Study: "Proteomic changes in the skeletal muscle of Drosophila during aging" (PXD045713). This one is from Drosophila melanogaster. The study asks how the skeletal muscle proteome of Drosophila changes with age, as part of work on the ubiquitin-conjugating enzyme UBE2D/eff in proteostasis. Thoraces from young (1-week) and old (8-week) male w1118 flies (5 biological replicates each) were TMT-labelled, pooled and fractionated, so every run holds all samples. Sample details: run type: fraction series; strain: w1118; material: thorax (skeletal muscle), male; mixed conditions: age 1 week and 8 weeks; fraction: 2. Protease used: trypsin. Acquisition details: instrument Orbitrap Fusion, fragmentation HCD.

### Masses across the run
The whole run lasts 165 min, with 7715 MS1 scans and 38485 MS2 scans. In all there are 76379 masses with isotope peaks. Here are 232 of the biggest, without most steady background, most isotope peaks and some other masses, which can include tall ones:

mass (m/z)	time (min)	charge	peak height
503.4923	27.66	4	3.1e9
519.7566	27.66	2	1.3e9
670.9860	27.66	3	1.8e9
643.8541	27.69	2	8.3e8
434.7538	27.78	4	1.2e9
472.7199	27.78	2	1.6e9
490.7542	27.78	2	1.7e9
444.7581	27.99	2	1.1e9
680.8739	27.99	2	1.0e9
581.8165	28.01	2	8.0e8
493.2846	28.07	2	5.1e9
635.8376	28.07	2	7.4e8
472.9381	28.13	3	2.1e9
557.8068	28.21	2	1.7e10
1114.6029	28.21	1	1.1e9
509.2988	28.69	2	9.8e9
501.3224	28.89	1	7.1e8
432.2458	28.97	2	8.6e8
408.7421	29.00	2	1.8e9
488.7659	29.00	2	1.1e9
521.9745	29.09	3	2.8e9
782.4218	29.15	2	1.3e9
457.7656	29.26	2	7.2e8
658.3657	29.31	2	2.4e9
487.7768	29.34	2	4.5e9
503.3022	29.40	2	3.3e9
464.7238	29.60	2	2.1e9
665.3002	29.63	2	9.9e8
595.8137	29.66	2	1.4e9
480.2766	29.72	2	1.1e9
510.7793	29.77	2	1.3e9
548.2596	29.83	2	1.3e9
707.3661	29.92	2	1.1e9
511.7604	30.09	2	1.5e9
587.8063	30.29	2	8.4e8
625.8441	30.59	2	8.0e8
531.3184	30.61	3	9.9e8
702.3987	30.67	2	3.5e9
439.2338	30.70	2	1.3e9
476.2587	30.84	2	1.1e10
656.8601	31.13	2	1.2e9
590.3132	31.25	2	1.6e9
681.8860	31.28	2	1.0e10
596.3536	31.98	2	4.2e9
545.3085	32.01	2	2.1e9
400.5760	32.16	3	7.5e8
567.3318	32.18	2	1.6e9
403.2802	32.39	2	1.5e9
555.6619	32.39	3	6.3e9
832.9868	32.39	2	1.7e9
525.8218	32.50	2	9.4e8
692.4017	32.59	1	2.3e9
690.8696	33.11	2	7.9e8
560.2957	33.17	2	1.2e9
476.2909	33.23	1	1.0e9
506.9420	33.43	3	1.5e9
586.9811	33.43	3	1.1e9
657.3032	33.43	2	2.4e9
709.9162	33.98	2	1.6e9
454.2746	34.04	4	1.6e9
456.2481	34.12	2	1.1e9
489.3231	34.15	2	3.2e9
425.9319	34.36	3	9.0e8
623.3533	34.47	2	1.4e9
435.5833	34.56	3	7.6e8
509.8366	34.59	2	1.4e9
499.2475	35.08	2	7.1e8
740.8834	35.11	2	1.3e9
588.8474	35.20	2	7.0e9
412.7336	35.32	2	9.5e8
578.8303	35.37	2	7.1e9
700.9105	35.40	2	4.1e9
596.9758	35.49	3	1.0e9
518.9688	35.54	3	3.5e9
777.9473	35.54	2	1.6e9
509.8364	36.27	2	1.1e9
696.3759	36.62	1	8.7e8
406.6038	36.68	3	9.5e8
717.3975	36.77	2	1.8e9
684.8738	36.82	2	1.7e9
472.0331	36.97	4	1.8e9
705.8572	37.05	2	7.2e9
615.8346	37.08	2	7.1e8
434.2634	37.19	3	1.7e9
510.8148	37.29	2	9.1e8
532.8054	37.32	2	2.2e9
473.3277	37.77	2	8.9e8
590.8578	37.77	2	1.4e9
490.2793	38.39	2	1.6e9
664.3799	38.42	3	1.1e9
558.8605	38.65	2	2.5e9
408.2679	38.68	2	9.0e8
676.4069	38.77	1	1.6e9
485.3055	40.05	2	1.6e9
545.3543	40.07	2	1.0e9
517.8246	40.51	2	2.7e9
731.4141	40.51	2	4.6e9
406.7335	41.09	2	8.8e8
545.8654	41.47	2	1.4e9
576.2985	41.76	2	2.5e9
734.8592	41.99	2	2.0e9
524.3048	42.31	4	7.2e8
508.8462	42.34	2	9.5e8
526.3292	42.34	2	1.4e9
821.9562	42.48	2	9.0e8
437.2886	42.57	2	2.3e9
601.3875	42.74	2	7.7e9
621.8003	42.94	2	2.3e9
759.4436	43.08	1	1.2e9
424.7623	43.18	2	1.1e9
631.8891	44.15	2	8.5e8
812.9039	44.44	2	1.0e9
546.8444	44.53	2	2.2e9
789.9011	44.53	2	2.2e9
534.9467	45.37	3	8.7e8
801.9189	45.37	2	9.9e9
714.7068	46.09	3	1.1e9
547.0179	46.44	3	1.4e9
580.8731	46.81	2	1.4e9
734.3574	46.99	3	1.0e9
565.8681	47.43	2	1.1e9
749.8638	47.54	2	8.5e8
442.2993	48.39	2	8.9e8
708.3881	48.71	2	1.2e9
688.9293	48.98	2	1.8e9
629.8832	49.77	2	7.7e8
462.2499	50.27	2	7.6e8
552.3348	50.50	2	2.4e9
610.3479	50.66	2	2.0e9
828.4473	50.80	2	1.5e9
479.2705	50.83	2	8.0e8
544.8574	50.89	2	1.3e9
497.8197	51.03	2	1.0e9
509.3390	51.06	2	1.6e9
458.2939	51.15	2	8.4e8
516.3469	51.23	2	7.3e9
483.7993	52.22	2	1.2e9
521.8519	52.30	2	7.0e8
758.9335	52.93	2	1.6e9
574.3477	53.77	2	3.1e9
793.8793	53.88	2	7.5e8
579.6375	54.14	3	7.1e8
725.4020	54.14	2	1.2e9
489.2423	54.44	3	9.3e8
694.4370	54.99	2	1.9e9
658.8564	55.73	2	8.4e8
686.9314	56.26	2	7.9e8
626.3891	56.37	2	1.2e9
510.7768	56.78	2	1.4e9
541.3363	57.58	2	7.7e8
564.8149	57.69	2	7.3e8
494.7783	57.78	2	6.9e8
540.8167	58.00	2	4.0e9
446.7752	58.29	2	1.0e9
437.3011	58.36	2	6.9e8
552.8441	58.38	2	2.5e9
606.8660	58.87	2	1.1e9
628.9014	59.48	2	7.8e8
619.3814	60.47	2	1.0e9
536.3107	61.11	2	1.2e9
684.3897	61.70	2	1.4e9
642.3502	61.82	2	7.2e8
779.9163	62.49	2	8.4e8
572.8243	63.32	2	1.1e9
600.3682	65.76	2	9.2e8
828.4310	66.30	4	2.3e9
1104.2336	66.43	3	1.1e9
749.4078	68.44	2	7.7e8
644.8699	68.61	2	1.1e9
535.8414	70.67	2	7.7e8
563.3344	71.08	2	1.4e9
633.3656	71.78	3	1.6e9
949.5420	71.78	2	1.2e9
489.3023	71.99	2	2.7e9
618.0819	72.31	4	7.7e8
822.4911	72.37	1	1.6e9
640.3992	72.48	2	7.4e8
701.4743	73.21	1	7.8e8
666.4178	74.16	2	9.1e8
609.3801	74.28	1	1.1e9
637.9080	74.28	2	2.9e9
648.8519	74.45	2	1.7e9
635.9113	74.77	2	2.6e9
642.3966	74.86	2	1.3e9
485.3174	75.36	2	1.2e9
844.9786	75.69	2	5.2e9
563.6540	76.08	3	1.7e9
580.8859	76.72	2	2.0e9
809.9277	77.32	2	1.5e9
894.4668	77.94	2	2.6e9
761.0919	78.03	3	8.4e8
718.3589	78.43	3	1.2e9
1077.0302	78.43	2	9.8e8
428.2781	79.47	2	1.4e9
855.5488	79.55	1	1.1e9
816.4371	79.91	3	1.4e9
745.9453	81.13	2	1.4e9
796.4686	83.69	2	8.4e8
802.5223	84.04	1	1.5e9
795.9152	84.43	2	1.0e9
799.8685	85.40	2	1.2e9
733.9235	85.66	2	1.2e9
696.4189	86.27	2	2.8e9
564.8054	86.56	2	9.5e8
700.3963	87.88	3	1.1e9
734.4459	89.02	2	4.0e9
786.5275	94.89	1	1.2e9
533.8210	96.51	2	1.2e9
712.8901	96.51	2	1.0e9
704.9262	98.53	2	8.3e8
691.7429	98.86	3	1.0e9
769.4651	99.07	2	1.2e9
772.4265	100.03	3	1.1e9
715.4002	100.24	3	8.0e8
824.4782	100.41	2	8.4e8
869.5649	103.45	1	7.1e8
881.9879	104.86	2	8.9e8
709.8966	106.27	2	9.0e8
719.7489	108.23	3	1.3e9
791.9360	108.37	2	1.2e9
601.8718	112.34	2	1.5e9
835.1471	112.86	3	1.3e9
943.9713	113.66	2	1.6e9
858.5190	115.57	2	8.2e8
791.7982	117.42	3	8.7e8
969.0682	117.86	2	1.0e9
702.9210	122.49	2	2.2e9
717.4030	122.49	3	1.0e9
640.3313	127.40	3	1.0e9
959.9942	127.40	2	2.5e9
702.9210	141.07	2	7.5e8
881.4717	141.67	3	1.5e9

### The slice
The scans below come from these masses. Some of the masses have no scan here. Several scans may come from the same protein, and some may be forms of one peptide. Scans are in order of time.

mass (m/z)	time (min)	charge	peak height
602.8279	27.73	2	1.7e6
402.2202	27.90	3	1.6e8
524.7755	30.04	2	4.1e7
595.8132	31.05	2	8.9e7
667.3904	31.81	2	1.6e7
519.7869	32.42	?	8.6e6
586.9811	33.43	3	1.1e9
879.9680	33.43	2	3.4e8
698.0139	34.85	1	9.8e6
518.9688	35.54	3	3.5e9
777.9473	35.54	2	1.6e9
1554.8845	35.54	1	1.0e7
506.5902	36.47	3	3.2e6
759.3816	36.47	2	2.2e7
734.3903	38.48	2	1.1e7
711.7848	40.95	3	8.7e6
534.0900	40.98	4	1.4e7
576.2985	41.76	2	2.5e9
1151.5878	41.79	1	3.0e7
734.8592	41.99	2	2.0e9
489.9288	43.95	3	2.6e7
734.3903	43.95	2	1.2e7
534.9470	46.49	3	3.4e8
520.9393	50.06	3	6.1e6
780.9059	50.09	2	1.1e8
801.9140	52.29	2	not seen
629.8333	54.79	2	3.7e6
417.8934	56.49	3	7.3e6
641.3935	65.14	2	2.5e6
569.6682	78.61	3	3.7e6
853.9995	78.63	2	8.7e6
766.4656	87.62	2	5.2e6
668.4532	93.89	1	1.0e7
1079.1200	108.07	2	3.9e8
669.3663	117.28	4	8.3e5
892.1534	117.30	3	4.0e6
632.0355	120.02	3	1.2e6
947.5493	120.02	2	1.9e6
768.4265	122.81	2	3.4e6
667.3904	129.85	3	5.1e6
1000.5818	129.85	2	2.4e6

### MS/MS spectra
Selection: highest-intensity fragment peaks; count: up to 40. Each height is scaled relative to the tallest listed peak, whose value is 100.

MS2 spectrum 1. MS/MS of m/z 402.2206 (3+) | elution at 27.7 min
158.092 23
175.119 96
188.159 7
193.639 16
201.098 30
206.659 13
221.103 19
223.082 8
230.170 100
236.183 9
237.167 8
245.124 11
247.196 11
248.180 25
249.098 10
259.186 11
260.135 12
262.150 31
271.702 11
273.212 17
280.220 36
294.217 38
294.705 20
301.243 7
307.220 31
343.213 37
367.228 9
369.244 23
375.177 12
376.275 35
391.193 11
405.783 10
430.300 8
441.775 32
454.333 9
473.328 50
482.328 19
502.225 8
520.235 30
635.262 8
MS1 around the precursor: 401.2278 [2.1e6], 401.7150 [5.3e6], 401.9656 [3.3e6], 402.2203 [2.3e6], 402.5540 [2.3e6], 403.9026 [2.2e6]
Annotated peaks: 158.092 (y1-17); 175.119 (y1); 193.639 (b1(2+)); 230.170 (cleaved tag); 245.124 (y2-17); 262.150 (y2); 343.213 (b4(2+)); 391.193 (y3); 482.328 (b2-17); 502.225 (y4-18); 520.235 (y4); 635.262 (y5)
Candidate sequences:
1. (tmt)-RLADEESR [99%]
Source protein: Myosin heavy chain, muscle (Mhc, P05661)

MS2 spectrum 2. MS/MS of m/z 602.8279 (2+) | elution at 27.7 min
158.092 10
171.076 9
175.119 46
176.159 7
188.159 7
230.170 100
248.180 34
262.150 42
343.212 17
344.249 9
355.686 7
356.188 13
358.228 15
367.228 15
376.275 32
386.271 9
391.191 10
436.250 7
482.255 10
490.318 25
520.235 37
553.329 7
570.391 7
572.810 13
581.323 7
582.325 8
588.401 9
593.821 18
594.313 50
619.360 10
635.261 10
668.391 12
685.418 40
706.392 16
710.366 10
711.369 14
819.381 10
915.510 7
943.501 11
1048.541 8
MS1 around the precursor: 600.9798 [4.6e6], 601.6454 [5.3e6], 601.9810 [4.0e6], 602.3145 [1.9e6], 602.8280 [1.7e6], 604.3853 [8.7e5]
The same neutral mass as scan 1, in a different charge state and at about the same time. Recurring here: scan 1's b4(2+), y1, y2, y3, y4 and y5.
Annotated peaks: 158.092 (y1-17); 175.119 (y1); 230.170 (cleaved tag); 262.150 (y2); 343.212 (b4(2+)); 386.271 (b1); 391.191 (y3); 520.235 (y4); 570.391 (b3); 593.821 (precursor-18(2+)); 594.313 (precursor-17(2+)); 635.261 (y5); 668.391 (b4-17); 685.418 (b4); 819.381 (y7); 915.510 (a6); 943.501 (b6)
Candidate sequences:
1. (tmt)-RLADEESR [99%]
Source protein: Myosin heavy chain, muscle (Mhc, P05661)

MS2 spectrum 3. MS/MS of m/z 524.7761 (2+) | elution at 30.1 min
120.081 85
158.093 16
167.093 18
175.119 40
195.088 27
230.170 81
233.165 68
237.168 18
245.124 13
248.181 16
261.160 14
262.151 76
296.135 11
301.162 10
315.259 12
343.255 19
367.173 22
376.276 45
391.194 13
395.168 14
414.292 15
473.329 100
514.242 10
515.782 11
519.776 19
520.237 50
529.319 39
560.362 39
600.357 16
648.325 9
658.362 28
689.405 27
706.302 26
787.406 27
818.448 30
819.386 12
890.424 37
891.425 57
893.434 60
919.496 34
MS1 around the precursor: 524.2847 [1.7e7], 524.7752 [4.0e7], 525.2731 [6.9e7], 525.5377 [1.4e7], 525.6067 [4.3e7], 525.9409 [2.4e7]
Relative to scan 1, this peptide measures about 156.10 Da lighter. The peaks in common include that scan's y1, y2, y3 and y4.
Annotated peaks: 158.093 (y1-17); 175.119 (y1); 230.170 (cleaved tag); 245.124 (y2-17); 262.151 (y2); 315.259 (a1); 343.255 (b1); 391.194 (y3); 414.292 (b2); 520.237 (y4); 529.319 (b3); 658.362 (b4); 706.302 (y6); 787.406 (b5)
Candidate sequences:
1. (tmt)-LADEESR [99%]
Source protein: Myosin heavy chain, muscle (Mhc, P05661)

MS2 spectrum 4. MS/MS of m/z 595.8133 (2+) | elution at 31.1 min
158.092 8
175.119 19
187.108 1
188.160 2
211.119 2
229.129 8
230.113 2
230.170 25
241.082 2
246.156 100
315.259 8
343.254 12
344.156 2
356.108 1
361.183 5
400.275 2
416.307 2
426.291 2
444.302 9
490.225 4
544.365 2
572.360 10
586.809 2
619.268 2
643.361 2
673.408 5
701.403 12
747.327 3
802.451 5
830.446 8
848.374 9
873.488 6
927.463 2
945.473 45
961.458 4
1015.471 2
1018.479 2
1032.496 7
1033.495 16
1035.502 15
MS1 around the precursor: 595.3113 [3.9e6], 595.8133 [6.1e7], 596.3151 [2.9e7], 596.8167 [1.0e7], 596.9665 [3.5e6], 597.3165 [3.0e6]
Annotated peaks: 158.092 (y1-17); 175.119 (y1); 229.129 (y2-17); 230.113 (internal TQ); 230.170 (cleaved tag); 246.156 (y2); 315.259 (a1); 343.254 (b1); 344.156 (y3-17); 361.183 (y3); 416.307 (a2); 426.291 (b2-18); 444.302 (b2); 490.225 (y4); 544.365 (a3); 572.360 (b3); 586.809 (precursor-18(2+)); 619.268 (y5); 673.408 (a4); 701.403 (b4); 747.327 (y6); 802.451 (a5); 830.446 (b5); 848.374 (y7); 927.463 (b6-18); 945.473 (b6)
Candidate sequences:
1. (tmt)-LTQEEDAR [99%]
Source protein: Myosin heavy chain, muscle (Mhc, P05661)

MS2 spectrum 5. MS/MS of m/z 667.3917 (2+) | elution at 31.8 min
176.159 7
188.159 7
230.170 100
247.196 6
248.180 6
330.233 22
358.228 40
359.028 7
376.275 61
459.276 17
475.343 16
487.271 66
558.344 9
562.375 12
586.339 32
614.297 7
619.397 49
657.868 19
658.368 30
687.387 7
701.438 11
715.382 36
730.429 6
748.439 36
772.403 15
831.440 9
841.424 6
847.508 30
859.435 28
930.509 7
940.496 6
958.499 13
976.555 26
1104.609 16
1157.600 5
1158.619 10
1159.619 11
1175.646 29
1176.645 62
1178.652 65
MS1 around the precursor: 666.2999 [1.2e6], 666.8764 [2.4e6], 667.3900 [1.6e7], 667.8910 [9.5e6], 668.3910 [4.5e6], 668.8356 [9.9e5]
Annotated peaks: 230.170 (cleaved tag); 330.233 (a1); 358.228 (b1); 376.275 (y1); 459.276 (a2); 475.343 (y2); 487.271 (b2); 558.344 (a3); 562.375 (y3); 586.339 (b3); 619.397 (y4); 687.387 (a4); 715.382 (b4); 730.429 (y5-18); 748.439 (y5); 772.403 (b5); 831.440 (a6); 841.424 (b6-18); 847.508 (y6); 859.435 (b6); 930.509 (a7); 940.496 (b7-18); 958.499 (b7); 976.555 (y7)
Candidate sequences:
1. (tmt)-QEVEGSVK(tmt) [99%]
Source protein: LD38689p (TTLL12, Q7JVG6)

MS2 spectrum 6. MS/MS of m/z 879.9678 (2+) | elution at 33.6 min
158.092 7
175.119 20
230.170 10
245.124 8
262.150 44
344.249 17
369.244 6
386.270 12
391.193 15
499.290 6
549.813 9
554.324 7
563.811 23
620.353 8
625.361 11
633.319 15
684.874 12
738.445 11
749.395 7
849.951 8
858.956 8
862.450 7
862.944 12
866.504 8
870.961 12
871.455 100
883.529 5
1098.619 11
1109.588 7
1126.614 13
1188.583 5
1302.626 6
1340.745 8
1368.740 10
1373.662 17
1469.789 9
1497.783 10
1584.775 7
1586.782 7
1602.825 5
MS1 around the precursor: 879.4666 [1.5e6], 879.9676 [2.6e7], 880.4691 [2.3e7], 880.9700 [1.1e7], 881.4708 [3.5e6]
Annotated peaks: 158.092 (y1-17); 175.119 (y1); 230.170 (cleaved tag); 245.124 (y2-17); 262.150 (y2); 386.270 (b1); 391.193 (y3); 499.290 (b7(2+)); 554.324 (b3-17); 563.811 (b8(2+)); 620.353 (b9(2+)); 625.361 (b4-17); 633.319 (y5); 684.874 (b10(2+)); 738.445 (b5-17); 749.395 (b11(2+)); 866.504 (b6-17); 870.961 (precursor-18(2+)); 871.455 (precursor-17(2+)); 883.529 (b6); 1098.619 (a8); 1109.588 (b8-17); 1126.614 (b8); 1188.583 (y10); 1302.626 (y11); 1340.745 (a10); 1368.740 (b10); 1373.662 (y12); 1469.789 (a11); 1497.783 (b11)
Candidate sequences:
1. (tmt)-RANALQNELEESR [99%]
Source protein: Myosin heavy chain, muscle (Mhc, P05661)

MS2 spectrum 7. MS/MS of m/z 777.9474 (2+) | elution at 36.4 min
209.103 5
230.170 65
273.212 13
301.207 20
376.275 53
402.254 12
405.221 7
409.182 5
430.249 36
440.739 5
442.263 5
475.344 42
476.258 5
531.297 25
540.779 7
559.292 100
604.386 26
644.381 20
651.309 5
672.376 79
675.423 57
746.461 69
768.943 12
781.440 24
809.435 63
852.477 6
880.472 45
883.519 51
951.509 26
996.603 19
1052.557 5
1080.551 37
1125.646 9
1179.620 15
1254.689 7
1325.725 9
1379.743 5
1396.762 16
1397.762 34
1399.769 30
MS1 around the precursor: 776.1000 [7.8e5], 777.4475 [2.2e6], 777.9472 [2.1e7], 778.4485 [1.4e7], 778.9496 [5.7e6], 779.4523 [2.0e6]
Annotated peaks: 209.103 (internal HA); 230.170 (cleaved tag); 273.212 (a1); 301.207 (b1); 376.275 (y1); 402.254 (a2); 405.221 (b5(2+)); 409.182 (internal HAAE); 430.249 (b2); 440.739 (b6(2+)); 442.263 (y6(2+)); 475.344 (y2); 476.258 (b7(2+)); 531.297 (a3); 540.779 (b8(2+)); 559.292 (b3); 604.386 (y3); 644.381 (a4); 672.376 (b4); 675.423 (y4); 746.461 (y5); 768.943 (precursor-18(2+)); 781.440 (a5); 809.435 (b5); 852.477 (a6); 880.472 (b6); 883.519 (y6); 951.509 (b7); 996.603 (y7); 1052.557 (a8); 1080.551 (b8); 1125.646 (y8); 1179.620 (b9); 1254.689 (y9)
Candidate sequences:
1. (tmt)-AEELHAAEVK(tmt) [99%]
Source protein: Myosin heavy chain, muscle (Mhc, P05661)

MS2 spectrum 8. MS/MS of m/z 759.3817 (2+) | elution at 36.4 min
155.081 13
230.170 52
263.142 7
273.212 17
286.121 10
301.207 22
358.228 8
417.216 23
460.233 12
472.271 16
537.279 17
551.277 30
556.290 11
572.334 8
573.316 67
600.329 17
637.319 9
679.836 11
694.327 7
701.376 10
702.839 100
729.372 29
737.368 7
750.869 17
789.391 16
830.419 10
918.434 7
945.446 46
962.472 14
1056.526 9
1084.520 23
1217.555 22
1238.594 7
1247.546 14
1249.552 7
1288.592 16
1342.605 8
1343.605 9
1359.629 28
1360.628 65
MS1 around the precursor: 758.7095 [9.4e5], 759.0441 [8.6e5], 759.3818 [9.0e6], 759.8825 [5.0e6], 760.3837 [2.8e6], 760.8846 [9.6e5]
Annotated peaks: 155.081 (internal PG); 230.170 (cleaved tag); 263.142 (y2); 273.212 (a1); 286.121 (internal PGM); 301.207 (b1); 358.228 (b2); 417.216 (y4); 472.271 (b3); 551.277 (b8(2+)); 556.290 (y5-17); 572.334 (a4); 573.316 (y5); 600.329 (b4); 701.376 (a5); 729.372 (b5); 750.869 (precursor-17(2+)); 789.391 (y7); 830.419 (b6); 918.434 (y8); 945.446 (b7); 1084.520 (b8-17); 1217.555 (y11); 1238.594 (b10-17)
Candidate sequences:
1. (tmt)-AGNQETDRPGML [99%]
Source protein: Phospholipid scramblase (scramb1, Q9VT88)

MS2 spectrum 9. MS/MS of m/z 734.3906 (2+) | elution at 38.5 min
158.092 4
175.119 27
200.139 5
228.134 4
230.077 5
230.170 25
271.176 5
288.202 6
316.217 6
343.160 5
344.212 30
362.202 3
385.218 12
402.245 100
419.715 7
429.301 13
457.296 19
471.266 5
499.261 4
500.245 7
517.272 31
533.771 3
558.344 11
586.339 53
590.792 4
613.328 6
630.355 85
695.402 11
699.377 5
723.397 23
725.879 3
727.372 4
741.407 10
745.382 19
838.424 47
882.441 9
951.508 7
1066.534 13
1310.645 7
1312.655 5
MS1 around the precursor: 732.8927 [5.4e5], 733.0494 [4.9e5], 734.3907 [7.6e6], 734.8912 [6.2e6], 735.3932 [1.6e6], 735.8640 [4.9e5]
Annotated peaks: 158.092 (y1-17); 175.119 (y1); 200.139 (internal NL-28); 228.134 (internal NL); 230.077 (internal DN); 230.170 (cleaved tag); 271.176 (y2-17); 288.202 (y2); 316.217 (a1); 343.160 (internal LDN); 344.212 (b1); 385.218 (y3-17); 402.245 (y3); 419.715 (b5(2+)); 429.301 (a2); 457.296 (b2); 499.261 (y4-18); 500.245 (y4-17); 517.272 (y4); 533.771 (b7(2+)); 558.344 (a3); 586.339 (b3); 590.792 (b8(2+)); 613.328 (y5-17); 630.355 (y5); 695.402 (a4); 723.397 (b4); 725.879 (precursor-17(2+)); 727.372 (y6-18); 745.382 (y6); 838.424 (b5); 882.441 (y7); 951.508 (b6); 1066.534 (b7)
Candidate sequences:
1. (tmt)-NLEHDLDNLR [99%]
Source protein: Myosin heavy chain, muscle (Mhc, P05661)

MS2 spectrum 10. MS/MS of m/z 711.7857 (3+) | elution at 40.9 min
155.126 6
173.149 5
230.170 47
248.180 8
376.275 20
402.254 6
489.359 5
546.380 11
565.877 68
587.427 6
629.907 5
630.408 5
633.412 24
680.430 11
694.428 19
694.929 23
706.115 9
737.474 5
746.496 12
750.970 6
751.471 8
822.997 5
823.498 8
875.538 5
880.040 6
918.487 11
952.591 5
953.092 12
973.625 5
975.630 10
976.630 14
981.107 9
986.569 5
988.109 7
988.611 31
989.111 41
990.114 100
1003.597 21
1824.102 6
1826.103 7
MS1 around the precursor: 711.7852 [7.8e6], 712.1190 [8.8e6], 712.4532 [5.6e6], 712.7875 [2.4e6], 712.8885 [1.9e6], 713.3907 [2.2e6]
Annotated peaks: 230.170 (cleaved tag); 376.275 (y1); 489.359 (y2); 546.380 (y3); 565.877 (b4(2+)); 587.427 (b1); 629.907 (b5(2+)); 630.408 (b5(2+) M+1); 633.412 (y4); 694.428 (b6(2+)); 694.929 (b6(2+) M+1); 706.115 (precursor-17(3+)); 746.496 (y5); 750.970 (b7(2+)); 751.471 (b7(2+) M+1); 822.997 (b9(2+)); 823.498 (b9(2+) M+1); 875.538 (y6); 986.569 (y7-17); 1003.597 (y7)
Candidate sequences:
1. (tmt)-K(tmt)K(tmt)ADQEISGLK(tmt) [99%]
Source protein: Myosin heavy chain, muscle (Mhc, P05661)

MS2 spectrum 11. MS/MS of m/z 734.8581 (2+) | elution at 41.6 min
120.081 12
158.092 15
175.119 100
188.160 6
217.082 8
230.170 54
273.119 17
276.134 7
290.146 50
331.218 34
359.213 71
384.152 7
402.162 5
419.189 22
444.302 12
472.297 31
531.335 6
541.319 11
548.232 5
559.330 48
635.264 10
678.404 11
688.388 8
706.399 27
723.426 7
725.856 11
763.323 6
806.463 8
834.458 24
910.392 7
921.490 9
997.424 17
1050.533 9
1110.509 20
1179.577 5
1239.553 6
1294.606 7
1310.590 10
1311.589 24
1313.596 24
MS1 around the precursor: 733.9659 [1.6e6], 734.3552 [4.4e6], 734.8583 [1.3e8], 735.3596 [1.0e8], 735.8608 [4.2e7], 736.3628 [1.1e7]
Annotated peaks: 120.081 (Imm-F); 158.092 (y1-17); 175.119 (y1); 217.082 (internal SE); 230.170 (cleaved tag); 273.119 (y2-17); 276.134 (internal FQ); 290.146 (y2); 331.218 (a1); 359.213 (b1); 402.162 (y3-17); 419.189 (y3); 444.302 (a2); 472.297 (b2); 531.335 (a3); 541.319 (b3-18); 548.232 (y4); 559.330 (b3); 635.264 (y5); 678.404 (a4); 688.388 (b4-18); 706.399 (b4); 725.856 (precursor-18(2+)); 763.323 (y6); 806.463 (a5); 834.458 (b5); 910.392 (y7); 921.490 (b6); 997.424 (y8); 1050.533 (b7); 1110.509 (y9); 1179.577 (b8); 1294.606 (b9)
Candidate sequences:
1. (tmt)-ELSFQSEEDR [99%]
Source protein: Myosin heavy chain, muscle (Mhc, P05661)

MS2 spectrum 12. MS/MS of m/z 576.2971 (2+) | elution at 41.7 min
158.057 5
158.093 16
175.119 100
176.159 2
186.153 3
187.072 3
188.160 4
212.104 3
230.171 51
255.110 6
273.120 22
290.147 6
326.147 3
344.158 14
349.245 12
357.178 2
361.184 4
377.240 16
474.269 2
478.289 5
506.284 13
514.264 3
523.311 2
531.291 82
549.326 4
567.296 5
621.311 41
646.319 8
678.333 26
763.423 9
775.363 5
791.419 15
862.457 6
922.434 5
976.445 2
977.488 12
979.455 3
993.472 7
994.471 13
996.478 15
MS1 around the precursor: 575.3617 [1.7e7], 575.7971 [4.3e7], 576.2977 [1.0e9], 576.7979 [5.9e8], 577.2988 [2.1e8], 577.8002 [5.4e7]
Annotated peaks: 158.093 (y1-17); 175.119 (y1); 187.072 (internal AD); 230.171 (cleaved tag); 273.120 (y2-17); 290.147 (y2); 344.158 (y3-17); 349.245 (a1); 357.178 (internal DGLA); 361.184 (y3); 377.240 (b1); 474.269 (y4); 478.289 (a2); 506.284 (b2); 514.264 (y5-17); 531.291 (y5); 567.296 (precursor-18(2+)); 621.311 (b3); 646.319 (y6); 678.333 (b4); 763.423 (a5); 775.363 (y7); 791.419 (b5); 862.457 (b6); 977.488 (b7)
Candidate sequences:
1. (tmt)-FEDGLADR [99%]
Source protein: NADH dehydrogenase [ubiquinone] 1 alpha subcomplex subunit 7 (ND-B14.5A, Q8SYB3)

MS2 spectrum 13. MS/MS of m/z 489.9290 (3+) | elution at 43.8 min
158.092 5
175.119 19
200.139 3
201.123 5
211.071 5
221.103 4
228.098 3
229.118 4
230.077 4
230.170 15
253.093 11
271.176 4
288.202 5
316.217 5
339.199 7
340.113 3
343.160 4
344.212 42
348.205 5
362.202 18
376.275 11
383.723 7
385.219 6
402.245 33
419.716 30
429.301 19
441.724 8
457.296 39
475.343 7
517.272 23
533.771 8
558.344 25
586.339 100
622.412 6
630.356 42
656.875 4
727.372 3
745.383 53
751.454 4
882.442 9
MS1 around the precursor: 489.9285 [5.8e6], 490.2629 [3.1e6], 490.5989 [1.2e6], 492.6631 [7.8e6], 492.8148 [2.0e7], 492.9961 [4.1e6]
Same neutral mass as scan 9, at another charge, but 5 min later. The peaks in common include scan 9's b7(2+), y1, y2, y3, y4, y5, y6 and y7.
Annotated peaks: 158.092 (y1-17); 175.119 (y1); 201.123 (internal DL-28); 229.118 (internal DL); 230.077 (internal DN); 230.170 (cleaved tag); 253.093 (internal HD); 271.176 (y2-17); 288.202 (y2); 316.217 (a1); 343.160 (internal LDN); 344.212 (b1); 362.202 (b4(2+)); 385.219 (y3-17); 402.245 (y3); 419.716 (b5(2+)); 429.301 (a2); 441.724 (y7(2+)); 457.296 (b2); 517.272 (y4); 533.771 (b7(2+)); 558.344 (a3); 586.339 (b3); 630.356 (y5); 727.372 (y6-18); 745.383 (y6); 882.442 (y7)
Candidate sequences:
1. (tmt)-NLEHDLDNLR [99%]
Source protein: Myosin heavy chain, muscle (Mhc, P05661)

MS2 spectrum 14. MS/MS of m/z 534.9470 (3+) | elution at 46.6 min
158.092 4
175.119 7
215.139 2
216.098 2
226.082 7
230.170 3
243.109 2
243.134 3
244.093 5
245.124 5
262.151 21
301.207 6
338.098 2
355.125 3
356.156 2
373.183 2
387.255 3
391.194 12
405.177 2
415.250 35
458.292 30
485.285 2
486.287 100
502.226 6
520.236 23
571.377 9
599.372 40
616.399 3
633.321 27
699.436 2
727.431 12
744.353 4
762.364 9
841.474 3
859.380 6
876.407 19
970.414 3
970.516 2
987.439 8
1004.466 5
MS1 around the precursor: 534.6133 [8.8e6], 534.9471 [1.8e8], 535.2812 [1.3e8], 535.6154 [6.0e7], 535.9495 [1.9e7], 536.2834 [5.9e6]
Relative to scan 6, the neutral mass is about 156.10 Da lighter. The peaks in common include that scan's y1, y2, y3 and y5. Moved by the same mass: scan 6's b6 to 727.431 (b5 here), b8 to 970.516 (b7 here).
Annotated peaks: 158.092 (y1-17); 175.119 (y1); 215.139 (internal EL-28); 216.098 (internal NE-28); 226.082 (internal NE-18); 230.170 (cleaved tag); 243.109 (internal QN); 243.134 (internal EL); 244.093 (internal NE); 245.124 (y2-17); 262.151 (y2); 301.207 (b1); 373.183 (y3-18); 387.255 (a2); 391.194 (y3); 415.250 (b2); 458.292 (a3); 486.287 (b3); 502.226 (y4-18); 520.236 (y4); 571.377 (a4); 599.372 (b4); 633.321 (y5); 699.436 (a5); 727.431 (b5); 744.353 (y6-18); 762.364 (y6); 841.474 (b6); 859.380 (y7-17); 876.407 (y7); 970.516 (b7); 987.439 (y8-17); 1004.466 (y8)
Candidate sequences:
1. (tmt)-ANALQNELEESR [99%]
Source protein: Myosin heavy chain, muscle (Mhc, P05661)

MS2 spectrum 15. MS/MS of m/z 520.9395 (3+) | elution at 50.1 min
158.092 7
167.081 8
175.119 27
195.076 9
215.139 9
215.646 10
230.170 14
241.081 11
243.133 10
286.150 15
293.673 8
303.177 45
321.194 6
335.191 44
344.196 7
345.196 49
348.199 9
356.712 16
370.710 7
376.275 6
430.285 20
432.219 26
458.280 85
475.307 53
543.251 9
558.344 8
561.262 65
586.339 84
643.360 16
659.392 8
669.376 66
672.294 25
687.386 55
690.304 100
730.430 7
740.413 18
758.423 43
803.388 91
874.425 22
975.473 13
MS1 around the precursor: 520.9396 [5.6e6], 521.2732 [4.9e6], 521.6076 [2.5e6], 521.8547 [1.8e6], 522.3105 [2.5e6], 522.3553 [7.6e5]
Annotated peaks: 158.092 (y1-17); 175.119 (y1); 215.139 (internal LE-28); 230.170 (cleaved tag); 243.133 (internal LE); 286.150 (y2-17); 303.177 (y2); 345.196 (b1); 430.285 (a2); 432.219 (y3); 458.280 (b2); 543.251 (y4-18); 558.344 (a3); 561.262 (y4); 586.339 (b3); 659.392 (a4); 669.376 (b4-18); 672.294 (y5-18); 687.386 (b4); 690.304 (y5); 730.430 (a5); 740.413 (b5-18); 758.423 (b5); 803.388 (y6); 874.425 (y7); 975.473 (y8)
Candidate sequences:
1. (tmt)-DIQTALEEEQR [99%]
Source protein: Myosin heavy chain, muscle (Mhc, P05661)

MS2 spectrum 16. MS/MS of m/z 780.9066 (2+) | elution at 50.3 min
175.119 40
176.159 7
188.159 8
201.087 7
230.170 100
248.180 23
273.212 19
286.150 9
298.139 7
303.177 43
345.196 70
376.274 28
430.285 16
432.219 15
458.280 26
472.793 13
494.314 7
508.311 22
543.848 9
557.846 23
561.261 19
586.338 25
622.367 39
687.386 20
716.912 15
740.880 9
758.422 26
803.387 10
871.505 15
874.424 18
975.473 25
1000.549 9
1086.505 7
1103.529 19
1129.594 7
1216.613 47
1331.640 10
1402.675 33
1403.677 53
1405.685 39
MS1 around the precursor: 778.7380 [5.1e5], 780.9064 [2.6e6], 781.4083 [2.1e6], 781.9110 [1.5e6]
The same neutral mass as scan 15, at another charge and at about the same time. Recurring here: scan 15's b5, y1, y2, y3, y4, y6, y7 and y8.
Annotated peaks: 175.119 (y1); 230.170 (cleaved tag); 286.150 (y2-17); 303.177 (y2); 345.196 (b1); 430.285 (a2); 432.219 (y3); 458.280 (b2); 561.261 (y4); 586.338 (b3); 687.386 (b4); 758.422 (b5); 803.387 (y6); 871.505 (b6); 874.424 (y7); 975.473 (y8); 1000.549 (b7); 1086.505 (y9-17); 1103.529 (y9); 1129.594 (b8); 1216.613 (y10)
Candidate sequences:
1. (tmt)-DIQTALEEEQR [99%]
Source protein: Myosin heavy chain, muscle (Mhc, P05661)

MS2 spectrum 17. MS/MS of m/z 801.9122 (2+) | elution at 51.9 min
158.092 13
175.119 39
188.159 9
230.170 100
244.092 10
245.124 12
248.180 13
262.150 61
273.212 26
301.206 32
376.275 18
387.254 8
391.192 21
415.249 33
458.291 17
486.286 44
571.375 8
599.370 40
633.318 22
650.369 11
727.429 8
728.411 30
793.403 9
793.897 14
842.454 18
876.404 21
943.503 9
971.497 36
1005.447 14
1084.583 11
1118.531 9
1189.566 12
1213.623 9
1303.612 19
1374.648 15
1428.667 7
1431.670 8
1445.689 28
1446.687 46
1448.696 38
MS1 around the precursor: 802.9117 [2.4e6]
The same neutral mass as scan 14, in a different charge state, but 5 min later. The peaks in common include scan 14's b3, b4, b5, y1, y2, y3, y5 and y7.
Annotated peaks: 158.092 (y1-17); 175.119 (y1); 230.170 (cleaved tag); 244.092 (internal NE); 245.124 (y2-17); 262.150 (y2); 273.212 (a1); 301.206 (b1); 387.254 (a2); 391.192 (y3); 415.249 (b2); 458.291 (a3); 486.286 (b3); 571.375 (a4); 599.370 (b4); 633.318 (y5); 727.429 (b5); 793.403 (precursor-17(2+)); 876.404 (y7)
Candidate sequences:
1. (tmt)-ANALQNELEESR [90%]
Source protein: Myosin heavy chain, muscle (Mhc, P05661)

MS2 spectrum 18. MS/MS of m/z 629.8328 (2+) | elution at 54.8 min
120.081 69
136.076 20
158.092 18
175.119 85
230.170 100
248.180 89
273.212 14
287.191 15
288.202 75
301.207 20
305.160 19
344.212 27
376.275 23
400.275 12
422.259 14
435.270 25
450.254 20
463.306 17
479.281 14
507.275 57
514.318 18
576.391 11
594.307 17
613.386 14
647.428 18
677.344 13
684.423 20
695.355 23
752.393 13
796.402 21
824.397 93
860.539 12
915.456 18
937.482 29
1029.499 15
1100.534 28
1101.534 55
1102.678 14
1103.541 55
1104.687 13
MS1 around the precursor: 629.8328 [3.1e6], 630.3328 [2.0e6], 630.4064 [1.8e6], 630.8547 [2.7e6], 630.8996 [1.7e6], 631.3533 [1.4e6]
Annotated peaks: 120.081 (Imm-F); 136.076 (Imm-Y); 158.092 (y1-17); 175.119 (y1); 230.170 (cleaved tag); 305.160 (y2-17); 344.212 (b1); 435.270 (y3); 479.281 (a2); 507.275 (b2); 594.307 (b3); 677.344 (b4-18); 695.355 (b4); 752.393 (y6); 796.402 (a5); 824.397 (b5); 915.456 (y7); 937.482 (b6)
Candidate sequences:
1. (tmt)-NYSTELFR [99%]
Source protein: Myosin heavy chain, muscle (Mhc, P05661)

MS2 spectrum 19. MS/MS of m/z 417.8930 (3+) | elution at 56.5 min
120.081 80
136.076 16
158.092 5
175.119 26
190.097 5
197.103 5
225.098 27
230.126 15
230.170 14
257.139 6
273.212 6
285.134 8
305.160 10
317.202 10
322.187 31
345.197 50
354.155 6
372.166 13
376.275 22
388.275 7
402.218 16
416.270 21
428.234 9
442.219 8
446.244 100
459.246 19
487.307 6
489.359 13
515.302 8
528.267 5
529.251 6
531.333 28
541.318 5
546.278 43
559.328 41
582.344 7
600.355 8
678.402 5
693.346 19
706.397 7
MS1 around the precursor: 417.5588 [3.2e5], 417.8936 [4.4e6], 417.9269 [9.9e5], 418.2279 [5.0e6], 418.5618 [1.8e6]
Annotated peaks: 120.081 (Imm-F); 158.092 (y1-17); 175.119 (y1); 197.103 (internal SH-28); 225.098 (internal SH); 230.126 (y3(2+)); 230.170 (cleaved tag); 257.139 (internal HF-28); 285.134 (internal HF); 305.160 (y2-17); 317.202 (a1); 322.187 (y2); 345.197 (b1); 354.155 (internal FSH-18); 372.166 (internal FSH); 428.234 (b2-18); 442.219 (y3-17); 446.244 (b2); 459.246 (y3); 528.267 (y4-18); 529.251 (y4-17); 531.333 (a3); 541.318 (b3-18); 546.278 (y4); 559.328 (b3); 678.402 (a4); 693.346 (y5); 706.397 (b4)
Candidate sequences:
1. (tmt)-DTLFSHFR [99%]
Source protein: Mannosyl-oligosaccharide glucosidase (CG1597, A9UNC0)

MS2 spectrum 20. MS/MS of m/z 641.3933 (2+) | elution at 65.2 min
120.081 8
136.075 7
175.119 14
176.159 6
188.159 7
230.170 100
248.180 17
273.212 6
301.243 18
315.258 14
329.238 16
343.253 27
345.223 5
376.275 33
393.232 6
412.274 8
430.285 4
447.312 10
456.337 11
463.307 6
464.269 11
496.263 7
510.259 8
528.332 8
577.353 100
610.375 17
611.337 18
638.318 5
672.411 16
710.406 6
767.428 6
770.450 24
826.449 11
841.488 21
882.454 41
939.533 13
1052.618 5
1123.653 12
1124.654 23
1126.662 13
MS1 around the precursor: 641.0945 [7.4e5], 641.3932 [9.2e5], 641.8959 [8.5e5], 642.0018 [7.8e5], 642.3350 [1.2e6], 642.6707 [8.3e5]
Annotated peaks: 136.075 (Imm-Y); 230.170 (cleaved tag); 315.258 (a1); 343.253 (b1); 376.275 (y1); 430.285 (y2-17); 447.312 (y2); 456.337 (b2); 610.375 (y3); 672.411 (b4); 826.449 (y5); 939.533 (y6)
Candidate sequences:
1. (tmt)-LITDYAK(tmt) [98%]
Source protein: DNA-directed RNA polymerase I subunit RPA1 (RpI1, P91875)

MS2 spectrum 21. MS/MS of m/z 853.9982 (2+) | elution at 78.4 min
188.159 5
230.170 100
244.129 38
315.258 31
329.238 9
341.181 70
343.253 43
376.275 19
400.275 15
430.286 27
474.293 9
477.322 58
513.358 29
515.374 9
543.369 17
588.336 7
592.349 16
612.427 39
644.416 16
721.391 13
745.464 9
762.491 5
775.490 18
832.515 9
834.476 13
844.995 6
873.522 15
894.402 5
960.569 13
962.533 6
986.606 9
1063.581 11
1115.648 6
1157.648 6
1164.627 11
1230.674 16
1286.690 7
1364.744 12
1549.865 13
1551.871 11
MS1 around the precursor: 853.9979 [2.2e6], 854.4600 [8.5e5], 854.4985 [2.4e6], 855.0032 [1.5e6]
Annotated peaks: 230.170 (cleaved tag); 315.258 (a1); 343.253 (b1); 376.275 (y1); 430.286 (b2); 477.322 (y2); 515.374 (a3); 543.369 (b3); 592.349 (y3); 644.416 (b4); 721.391 (y4); 745.464 (b5); 834.476 (y5); 844.995 (precursor-18(2+)); 873.522 (b6); 962.533 (y6); 986.606 (b7); 1063.581 (y7); 1115.648 (b8); 1164.627 (y8); 1230.674 (b9); 1364.744 (y10)
Candidate sequences:
1. (tmt)-ISLTTQLEDTK(tmt) [99%]
Source protein: Myosin heavy chain, muscle (Mhc, P05661)

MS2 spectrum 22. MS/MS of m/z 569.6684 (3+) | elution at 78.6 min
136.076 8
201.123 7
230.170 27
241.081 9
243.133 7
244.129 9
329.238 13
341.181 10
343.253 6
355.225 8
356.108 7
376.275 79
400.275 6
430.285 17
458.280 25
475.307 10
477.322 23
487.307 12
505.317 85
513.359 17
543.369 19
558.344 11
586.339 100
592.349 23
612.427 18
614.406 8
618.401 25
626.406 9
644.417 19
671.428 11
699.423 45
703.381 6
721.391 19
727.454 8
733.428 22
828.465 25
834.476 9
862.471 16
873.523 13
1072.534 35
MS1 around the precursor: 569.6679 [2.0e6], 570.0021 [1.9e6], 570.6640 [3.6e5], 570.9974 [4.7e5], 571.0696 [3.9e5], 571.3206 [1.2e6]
Same neutral mass as scan 21, in a different charge state and at about the same time. The peaks in common include that scan's b3, b4, b6, y1, y2, y3, y4 and y5.
Annotated peaks: 230.170 (cleaved tag); 343.253 (b1); 376.275 (y1); 430.285 (b2); 477.322 (y2); 543.369 (b3); 592.349 (y3); 626.406 (b4-18); 644.417 (b4); 703.381 (y4-18); 721.391 (y4); 727.454 (b5-18); 834.476 (y5); 873.523 (b6)
Candidate sequences:
1. (tmt)-ISLTTQLEDTK(tmt) [99%]
Source protein: Myosin heavy chain, muscle (Mhc, P05661)

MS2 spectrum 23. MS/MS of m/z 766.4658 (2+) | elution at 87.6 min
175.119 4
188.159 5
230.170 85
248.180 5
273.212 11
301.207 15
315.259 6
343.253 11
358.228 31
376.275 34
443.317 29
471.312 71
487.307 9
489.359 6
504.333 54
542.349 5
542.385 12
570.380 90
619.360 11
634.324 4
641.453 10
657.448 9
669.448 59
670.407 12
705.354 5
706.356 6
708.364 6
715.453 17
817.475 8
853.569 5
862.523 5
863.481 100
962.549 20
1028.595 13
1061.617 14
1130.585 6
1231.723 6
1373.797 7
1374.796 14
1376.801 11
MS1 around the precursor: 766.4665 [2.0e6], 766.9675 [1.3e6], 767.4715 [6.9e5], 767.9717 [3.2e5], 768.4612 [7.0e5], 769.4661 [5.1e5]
Annotated peaks: 230.170 (cleaved tag); 273.212 (a1); 301.207 (b1); 358.228 (b2); 376.275 (y1); 443.317 (a3); 471.312 (b3); 487.307 (y2-17); 504.333 (y2); 542.385 (a4); 570.380 (b4); 619.360 (y3); 641.453 (a5); 669.448 (b5); 863.481 (y5); 962.549 (y6); 1028.595 (b8); 1061.617 (y7); 1231.723 (y9)
Candidate sequences:
1. (tmt)-AGIVVPFDQK(tmt) [99%]
Source protein: Histone PARylation factor 1-like (CG1218, Q9VNI3)

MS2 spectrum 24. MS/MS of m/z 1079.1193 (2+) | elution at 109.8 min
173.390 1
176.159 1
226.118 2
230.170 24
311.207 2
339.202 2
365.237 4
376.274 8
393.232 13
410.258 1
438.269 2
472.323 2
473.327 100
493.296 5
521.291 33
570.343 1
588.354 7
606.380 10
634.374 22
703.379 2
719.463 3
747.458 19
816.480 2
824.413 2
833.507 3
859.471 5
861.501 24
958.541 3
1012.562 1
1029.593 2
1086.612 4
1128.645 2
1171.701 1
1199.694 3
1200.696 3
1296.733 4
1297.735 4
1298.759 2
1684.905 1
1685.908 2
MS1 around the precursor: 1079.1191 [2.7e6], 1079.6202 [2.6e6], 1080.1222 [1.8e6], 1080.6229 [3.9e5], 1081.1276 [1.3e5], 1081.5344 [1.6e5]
Annotated peaks: 226.118 (internal PAG); 230.170 (cleaved tag); 339.202 (internal PAGI); 365.237 (a1); 376.274 (y1); 393.232 (b1); 438.269 (internal ILNP); 473.327 (y2); 493.296 (a2); 521.291 (b2); 570.343 (y3-18); 588.354 (y3); 606.380 (a3); 634.374 (b3); 703.379 (y4); 719.463 (a4); 747.458 (b4); 833.507 (a5); 859.471 (y6); 861.501 (b5); 1012.562 (b7-17); 1029.593 (b7); 1086.612 (b8); 1128.645 (y9); 1171.701 (a9); 1199.694 (b9); 1200.696 (b9 M+1); 1296.733 (y11); 1297.735 (y11 M+1); 1298.759 (b10); 1684.905 (b14); 1685.908 (b14 M+1)
Candidate sequences:
1. (tmt)-YQILNPAGIVGVDDPK(tmt) [99%]
Source protein: a variant or close relative of Myosin heavy chain, muscle (Mhc, P05661)

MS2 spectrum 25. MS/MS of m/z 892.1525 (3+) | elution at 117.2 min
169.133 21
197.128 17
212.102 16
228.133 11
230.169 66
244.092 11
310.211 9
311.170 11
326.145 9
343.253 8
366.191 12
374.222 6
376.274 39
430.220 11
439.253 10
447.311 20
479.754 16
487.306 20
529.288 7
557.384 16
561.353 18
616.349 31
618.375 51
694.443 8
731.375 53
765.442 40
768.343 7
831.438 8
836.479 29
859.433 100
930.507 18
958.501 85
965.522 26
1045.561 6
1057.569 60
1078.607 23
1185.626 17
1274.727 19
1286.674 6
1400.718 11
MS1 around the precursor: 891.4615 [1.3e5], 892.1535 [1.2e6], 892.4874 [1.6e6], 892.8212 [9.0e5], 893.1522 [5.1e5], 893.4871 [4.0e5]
Annotated peaks: 169.133 (internal PV-28); 197.128 (internal PV); 212.102 (internal NP); 228.133 (internal QV); 230.169 (cleaved tag); 244.092 (internal DQ); 310.211 (internal PVL); 311.170 (internal NPV); 374.222 (b2); 376.274 (y1); 439.253 (internal PVLE); 447.311 (y2); 487.306 (b3); 561.353 (y3); 616.349 (b4); 618.375 (y4); 731.375 (b5); 765.442 (y5); 831.438 (a6); 836.479 (y6); 859.433 (b6); 930.507 (a7); 958.501 (b7); 965.522 (y7); 1057.569 (b8); 1078.607 (y8); 1185.626 (b9); 1274.727 (y10); 1286.674 (b10); 1400.718 (b11)
Candidate sequences:
1. (tmt)-GSLEDQVVQTNPVLEAFGNAK(tmt) [99%]
Source protein: Myosin heavy chain, muscle (Mhc, P05661)

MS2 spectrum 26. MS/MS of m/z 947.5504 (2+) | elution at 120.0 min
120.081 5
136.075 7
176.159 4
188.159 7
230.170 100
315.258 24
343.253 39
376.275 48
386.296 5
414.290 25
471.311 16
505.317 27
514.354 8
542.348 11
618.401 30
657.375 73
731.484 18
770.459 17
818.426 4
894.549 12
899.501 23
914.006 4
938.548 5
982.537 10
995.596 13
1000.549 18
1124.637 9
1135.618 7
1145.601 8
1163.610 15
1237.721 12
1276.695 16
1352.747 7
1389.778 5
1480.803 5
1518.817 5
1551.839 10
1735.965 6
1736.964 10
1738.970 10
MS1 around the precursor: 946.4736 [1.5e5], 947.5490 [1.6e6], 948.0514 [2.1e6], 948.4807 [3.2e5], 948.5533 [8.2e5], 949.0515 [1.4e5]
Annotated peaks: 136.075 (Imm-Y); 230.170 (cleaved tag); 315.258 (a1); 343.253 (b1); 376.275 (y1); 386.296 (a2); 414.290 (b2); 471.311 (b3); 505.317 (y2); 514.354 (a4); 542.348 (b4); 618.401 (y3); 657.375 (b5); 731.484 (y4); 770.459 (b6); 894.549 (y5); 899.501 (b7); 938.548 (precursor-18(2+)); 982.537 (b8-18); 995.596 (y6); 1000.549 (b8); 1124.637 (y7); 1135.618 (a9); 1145.601 (b9-18); 1163.610 (b9); 1237.721 (y8); 1276.695 (b10); 1352.747 (y9); 1389.778 (b11); 1480.803 (y11); 1518.817 (b12); 1551.839 (y12)
Candidate sequences:
1. (tmt)-LAGADIETYLLEK(tmt) [99%]
Source protein: Myosin heavy chain, muscle (Mhc, P05661)

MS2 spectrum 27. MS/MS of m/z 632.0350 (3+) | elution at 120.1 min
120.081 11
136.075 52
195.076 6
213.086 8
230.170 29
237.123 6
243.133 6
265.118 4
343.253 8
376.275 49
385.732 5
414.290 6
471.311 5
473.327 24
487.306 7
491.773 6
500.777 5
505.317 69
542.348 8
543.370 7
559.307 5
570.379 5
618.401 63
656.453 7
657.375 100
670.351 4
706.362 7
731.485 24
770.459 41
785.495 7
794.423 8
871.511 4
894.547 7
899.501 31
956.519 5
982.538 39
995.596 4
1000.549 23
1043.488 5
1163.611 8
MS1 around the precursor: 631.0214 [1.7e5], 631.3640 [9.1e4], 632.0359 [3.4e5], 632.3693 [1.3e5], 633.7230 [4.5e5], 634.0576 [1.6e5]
Same neutral mass as scan 26, at another charge and at about the same time. Shared peaks include that scan's b8, b9, y1, y2, y3, y4, y5 and y6.
Annotated peaks: 136.075 (Imm-Y); 230.170 (cleaved tag); 237.123 (internal TY-28); 243.133 (internal IE); 265.118 (internal TY); 343.253 (b1); 376.275 (y1); 414.290 (b2); 471.311 (b3); 487.306 (y2-18); 505.317 (y2); 542.348 (b4); 618.401 (y3); 657.375 (b5); 731.485 (y4); 770.459 (b6); 871.511 (a7); 894.547 (y5); 899.501 (b7); 982.538 (b8-18); 995.596 (y6); 1000.549 (b8); 1163.611 (b9)
Candidate sequences:
1. (tmt)-LAGADIETYLLEK(tmt) [99%]
Source protein: Myosin heavy chain, muscle (Mhc, P05661)

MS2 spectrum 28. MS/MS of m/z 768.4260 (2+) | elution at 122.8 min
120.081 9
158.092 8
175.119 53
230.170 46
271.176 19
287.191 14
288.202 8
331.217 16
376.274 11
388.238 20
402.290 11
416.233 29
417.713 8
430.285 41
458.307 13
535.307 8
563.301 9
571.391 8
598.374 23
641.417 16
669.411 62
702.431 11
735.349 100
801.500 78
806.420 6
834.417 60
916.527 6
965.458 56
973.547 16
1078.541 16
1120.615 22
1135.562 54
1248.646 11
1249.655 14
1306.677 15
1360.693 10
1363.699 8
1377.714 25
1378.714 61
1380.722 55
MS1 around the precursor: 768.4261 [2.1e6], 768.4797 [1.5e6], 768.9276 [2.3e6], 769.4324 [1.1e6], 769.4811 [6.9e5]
Annotated peaks: 120.081 (Imm-F); 158.092 (y1-17); 175.119 (y1); 230.170 (cleaved tag); 271.176 (y2-17); 287.191 (b1); 288.202 (y2); 388.238 (a2); 416.233 (b2); 458.307 (y4); 535.307 (a3); 563.301 (b3); 571.391 (y5); 702.431 (y6); 735.349 (b5); 801.500 (y7); 806.420 (a6); 834.417 (b6); 916.527 (y8); 965.458 (b7); 973.547 (y9); 1078.541 (b8); 1120.615 (y10); 1135.562 (b9); 1248.646 (b10); 1249.655 (y11)
Candidate sequences:
1. (tmt)-GEFGDVMLGILR [99%]
Source protein: Tyrosine-protein kinase (Csk, Q8INJ8)

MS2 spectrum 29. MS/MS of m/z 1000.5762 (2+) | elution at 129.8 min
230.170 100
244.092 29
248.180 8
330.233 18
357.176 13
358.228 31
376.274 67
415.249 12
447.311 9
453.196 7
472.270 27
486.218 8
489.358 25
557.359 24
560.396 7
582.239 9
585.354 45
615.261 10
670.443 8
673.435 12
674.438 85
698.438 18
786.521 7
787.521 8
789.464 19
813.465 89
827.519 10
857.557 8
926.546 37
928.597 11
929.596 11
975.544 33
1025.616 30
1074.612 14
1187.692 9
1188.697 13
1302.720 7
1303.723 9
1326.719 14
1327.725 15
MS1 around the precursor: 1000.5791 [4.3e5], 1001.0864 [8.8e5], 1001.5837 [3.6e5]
Annotated peaks: 230.170 (cleaved tag); 330.233 (a1); 358.228 (b1); 376.274 (y1); 415.249 (b2); 472.270 (b3); 489.358 (y2); 557.359 (a4); 585.354 (b4); 670.443 (a5); 674.438 (y4); 698.438 (b5); 789.464 (y5); 813.465 (b6); 926.546 (b7); 975.544 (y6); 1025.616 (b8); 1074.612 (y7); 1187.692 (y8); 1188.697 (y8 M+1); 1302.720 (y9); 1303.723 (y9 M+1); 1326.719 (b10); 1327.725 (b10 M+1)
Candidate sequences:
1. (tmt)-QGGLIDLVWDGQLK(tmt) [90%]
Source protein: Glycerol-3-phosphate acyltransferase 4, isoform D (Gpat4, A0A0B4LGJ9)

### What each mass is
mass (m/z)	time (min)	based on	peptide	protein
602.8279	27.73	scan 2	(tmt)-RLADEESR	Mhc
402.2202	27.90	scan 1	(tmt)-RLADEESR	Mhc
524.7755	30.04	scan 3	(tmt)-LADEESR	Mhc
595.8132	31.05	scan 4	(tmt)-LTQEEDAR	Mhc
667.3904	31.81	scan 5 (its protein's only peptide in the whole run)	(tmt)-QEVEGSVK(tmt)	TTLL12 (rests on one peptide)
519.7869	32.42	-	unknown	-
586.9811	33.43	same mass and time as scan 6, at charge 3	(tmt)-RANALQNELEESR	Mhc
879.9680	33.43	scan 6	(tmt)-RANALQNELEESR	Mhc
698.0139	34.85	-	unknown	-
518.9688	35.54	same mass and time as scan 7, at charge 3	(tmt)-AEELHAAEVK(tmt)	Mhc
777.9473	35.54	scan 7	(tmt)-AEELHAAEVK(tmt)	Mhc
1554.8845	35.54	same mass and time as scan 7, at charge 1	(tmt)-AEELHAAEVK(tmt)	Mhc
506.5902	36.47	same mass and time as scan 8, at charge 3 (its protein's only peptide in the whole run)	(tmt)-AGNQETDRPGML	scramb1 (rests on one peptide)
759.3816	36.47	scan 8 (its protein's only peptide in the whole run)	(tmt)-AGNQETDRPGML	scramb1 (rests on one peptide)
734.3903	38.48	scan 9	(tmt)-NLEHDLDNLR	Mhc
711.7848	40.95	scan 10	(tmt)-K(tmt)K(tmt)ADQEISGLK(tmt)	Mhc
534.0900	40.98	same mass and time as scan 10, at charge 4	(tmt)-K(tmt)K(tmt)ADQEISGLK(tmt)	Mhc
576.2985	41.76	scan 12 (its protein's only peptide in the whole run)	(tmt)-FEDGLADR	ND-B14.5A (rests on one peptide)
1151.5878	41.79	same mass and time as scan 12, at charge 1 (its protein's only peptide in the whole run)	(tmt)-FEDGLADR	ND-B14.5A (rests on one peptide)
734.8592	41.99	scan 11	(tmt)-ELSFQSEEDR	Mhc
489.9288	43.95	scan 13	(tmt)-NLEHDLDNLR	Mhc
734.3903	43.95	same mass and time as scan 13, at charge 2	(tmt)-NLEHDLDNLR	Mhc
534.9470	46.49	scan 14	(tmt)-ANALQNELEESR	Mhc
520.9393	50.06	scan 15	(tmt)-DIQTALEEEQR	Mhc
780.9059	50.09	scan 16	(tmt)-DIQTALEEEQR	Mhc
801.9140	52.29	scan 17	(tmt)-ANALQNELEESR	Mhc
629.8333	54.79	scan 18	(tmt)-NYSTELFR	Mhc
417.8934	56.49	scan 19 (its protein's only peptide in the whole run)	(tmt)-DTLFSHFR	Mannosyl-oligosaccharide glucosidase (A9UNC0) (rests on one peptide)
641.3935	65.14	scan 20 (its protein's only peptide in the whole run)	(tmt)-LITDYAK(tmt)	RpI1 (rests on one peptide)
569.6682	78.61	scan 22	(tmt)-ISLTTQLEDTK(tmt)	Mhc
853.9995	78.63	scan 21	(tmt)-ISLTTQLEDTK(tmt)	Mhc
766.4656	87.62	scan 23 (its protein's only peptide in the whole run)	(tmt)-AGIVVPFDQK(tmt)	CG1218 (rests on one peptide)
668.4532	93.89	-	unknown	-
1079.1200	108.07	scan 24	(tmt)-YQILNPAGIVGVDDPK(tmt)	a variant or close relative of Mhc
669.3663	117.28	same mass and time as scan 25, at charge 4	(tmt)-GSLEDQVVQTNPVLEAFGNAK(tmt)	Mhc
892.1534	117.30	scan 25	(tmt)-GSLEDQVVQTNPVLEAFGNAK(tmt)	Mhc
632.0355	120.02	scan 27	(tmt)-LAGADIETYLLEK(tmt)	Mhc
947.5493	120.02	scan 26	(tmt)-LAGADIETYLLEK(tmt)	Mhc
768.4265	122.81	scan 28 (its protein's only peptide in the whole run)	(tmt)-GEFGDVMLGILR	Csk (rests on one peptide)
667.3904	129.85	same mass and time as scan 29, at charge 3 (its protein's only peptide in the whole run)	(tmt)-QGGLIDLVWDGQLK(tmt)	Gpat4 (rests on one peptide)
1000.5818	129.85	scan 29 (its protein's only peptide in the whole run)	(tmt)-QGGLIDLVWDGQLK(tmt)	Gpat4 (rests on one peptide)

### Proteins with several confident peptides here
- Scans 1, 2, 3, 4, 6, 7, 9, 10, 11, 13, 14, 15, 16, 17, 18, 21, 22, 24, 25, 26 and 27: 15 peptides of Myosin heavy chain, muscle (Mhc, P05661) or of its close relatives.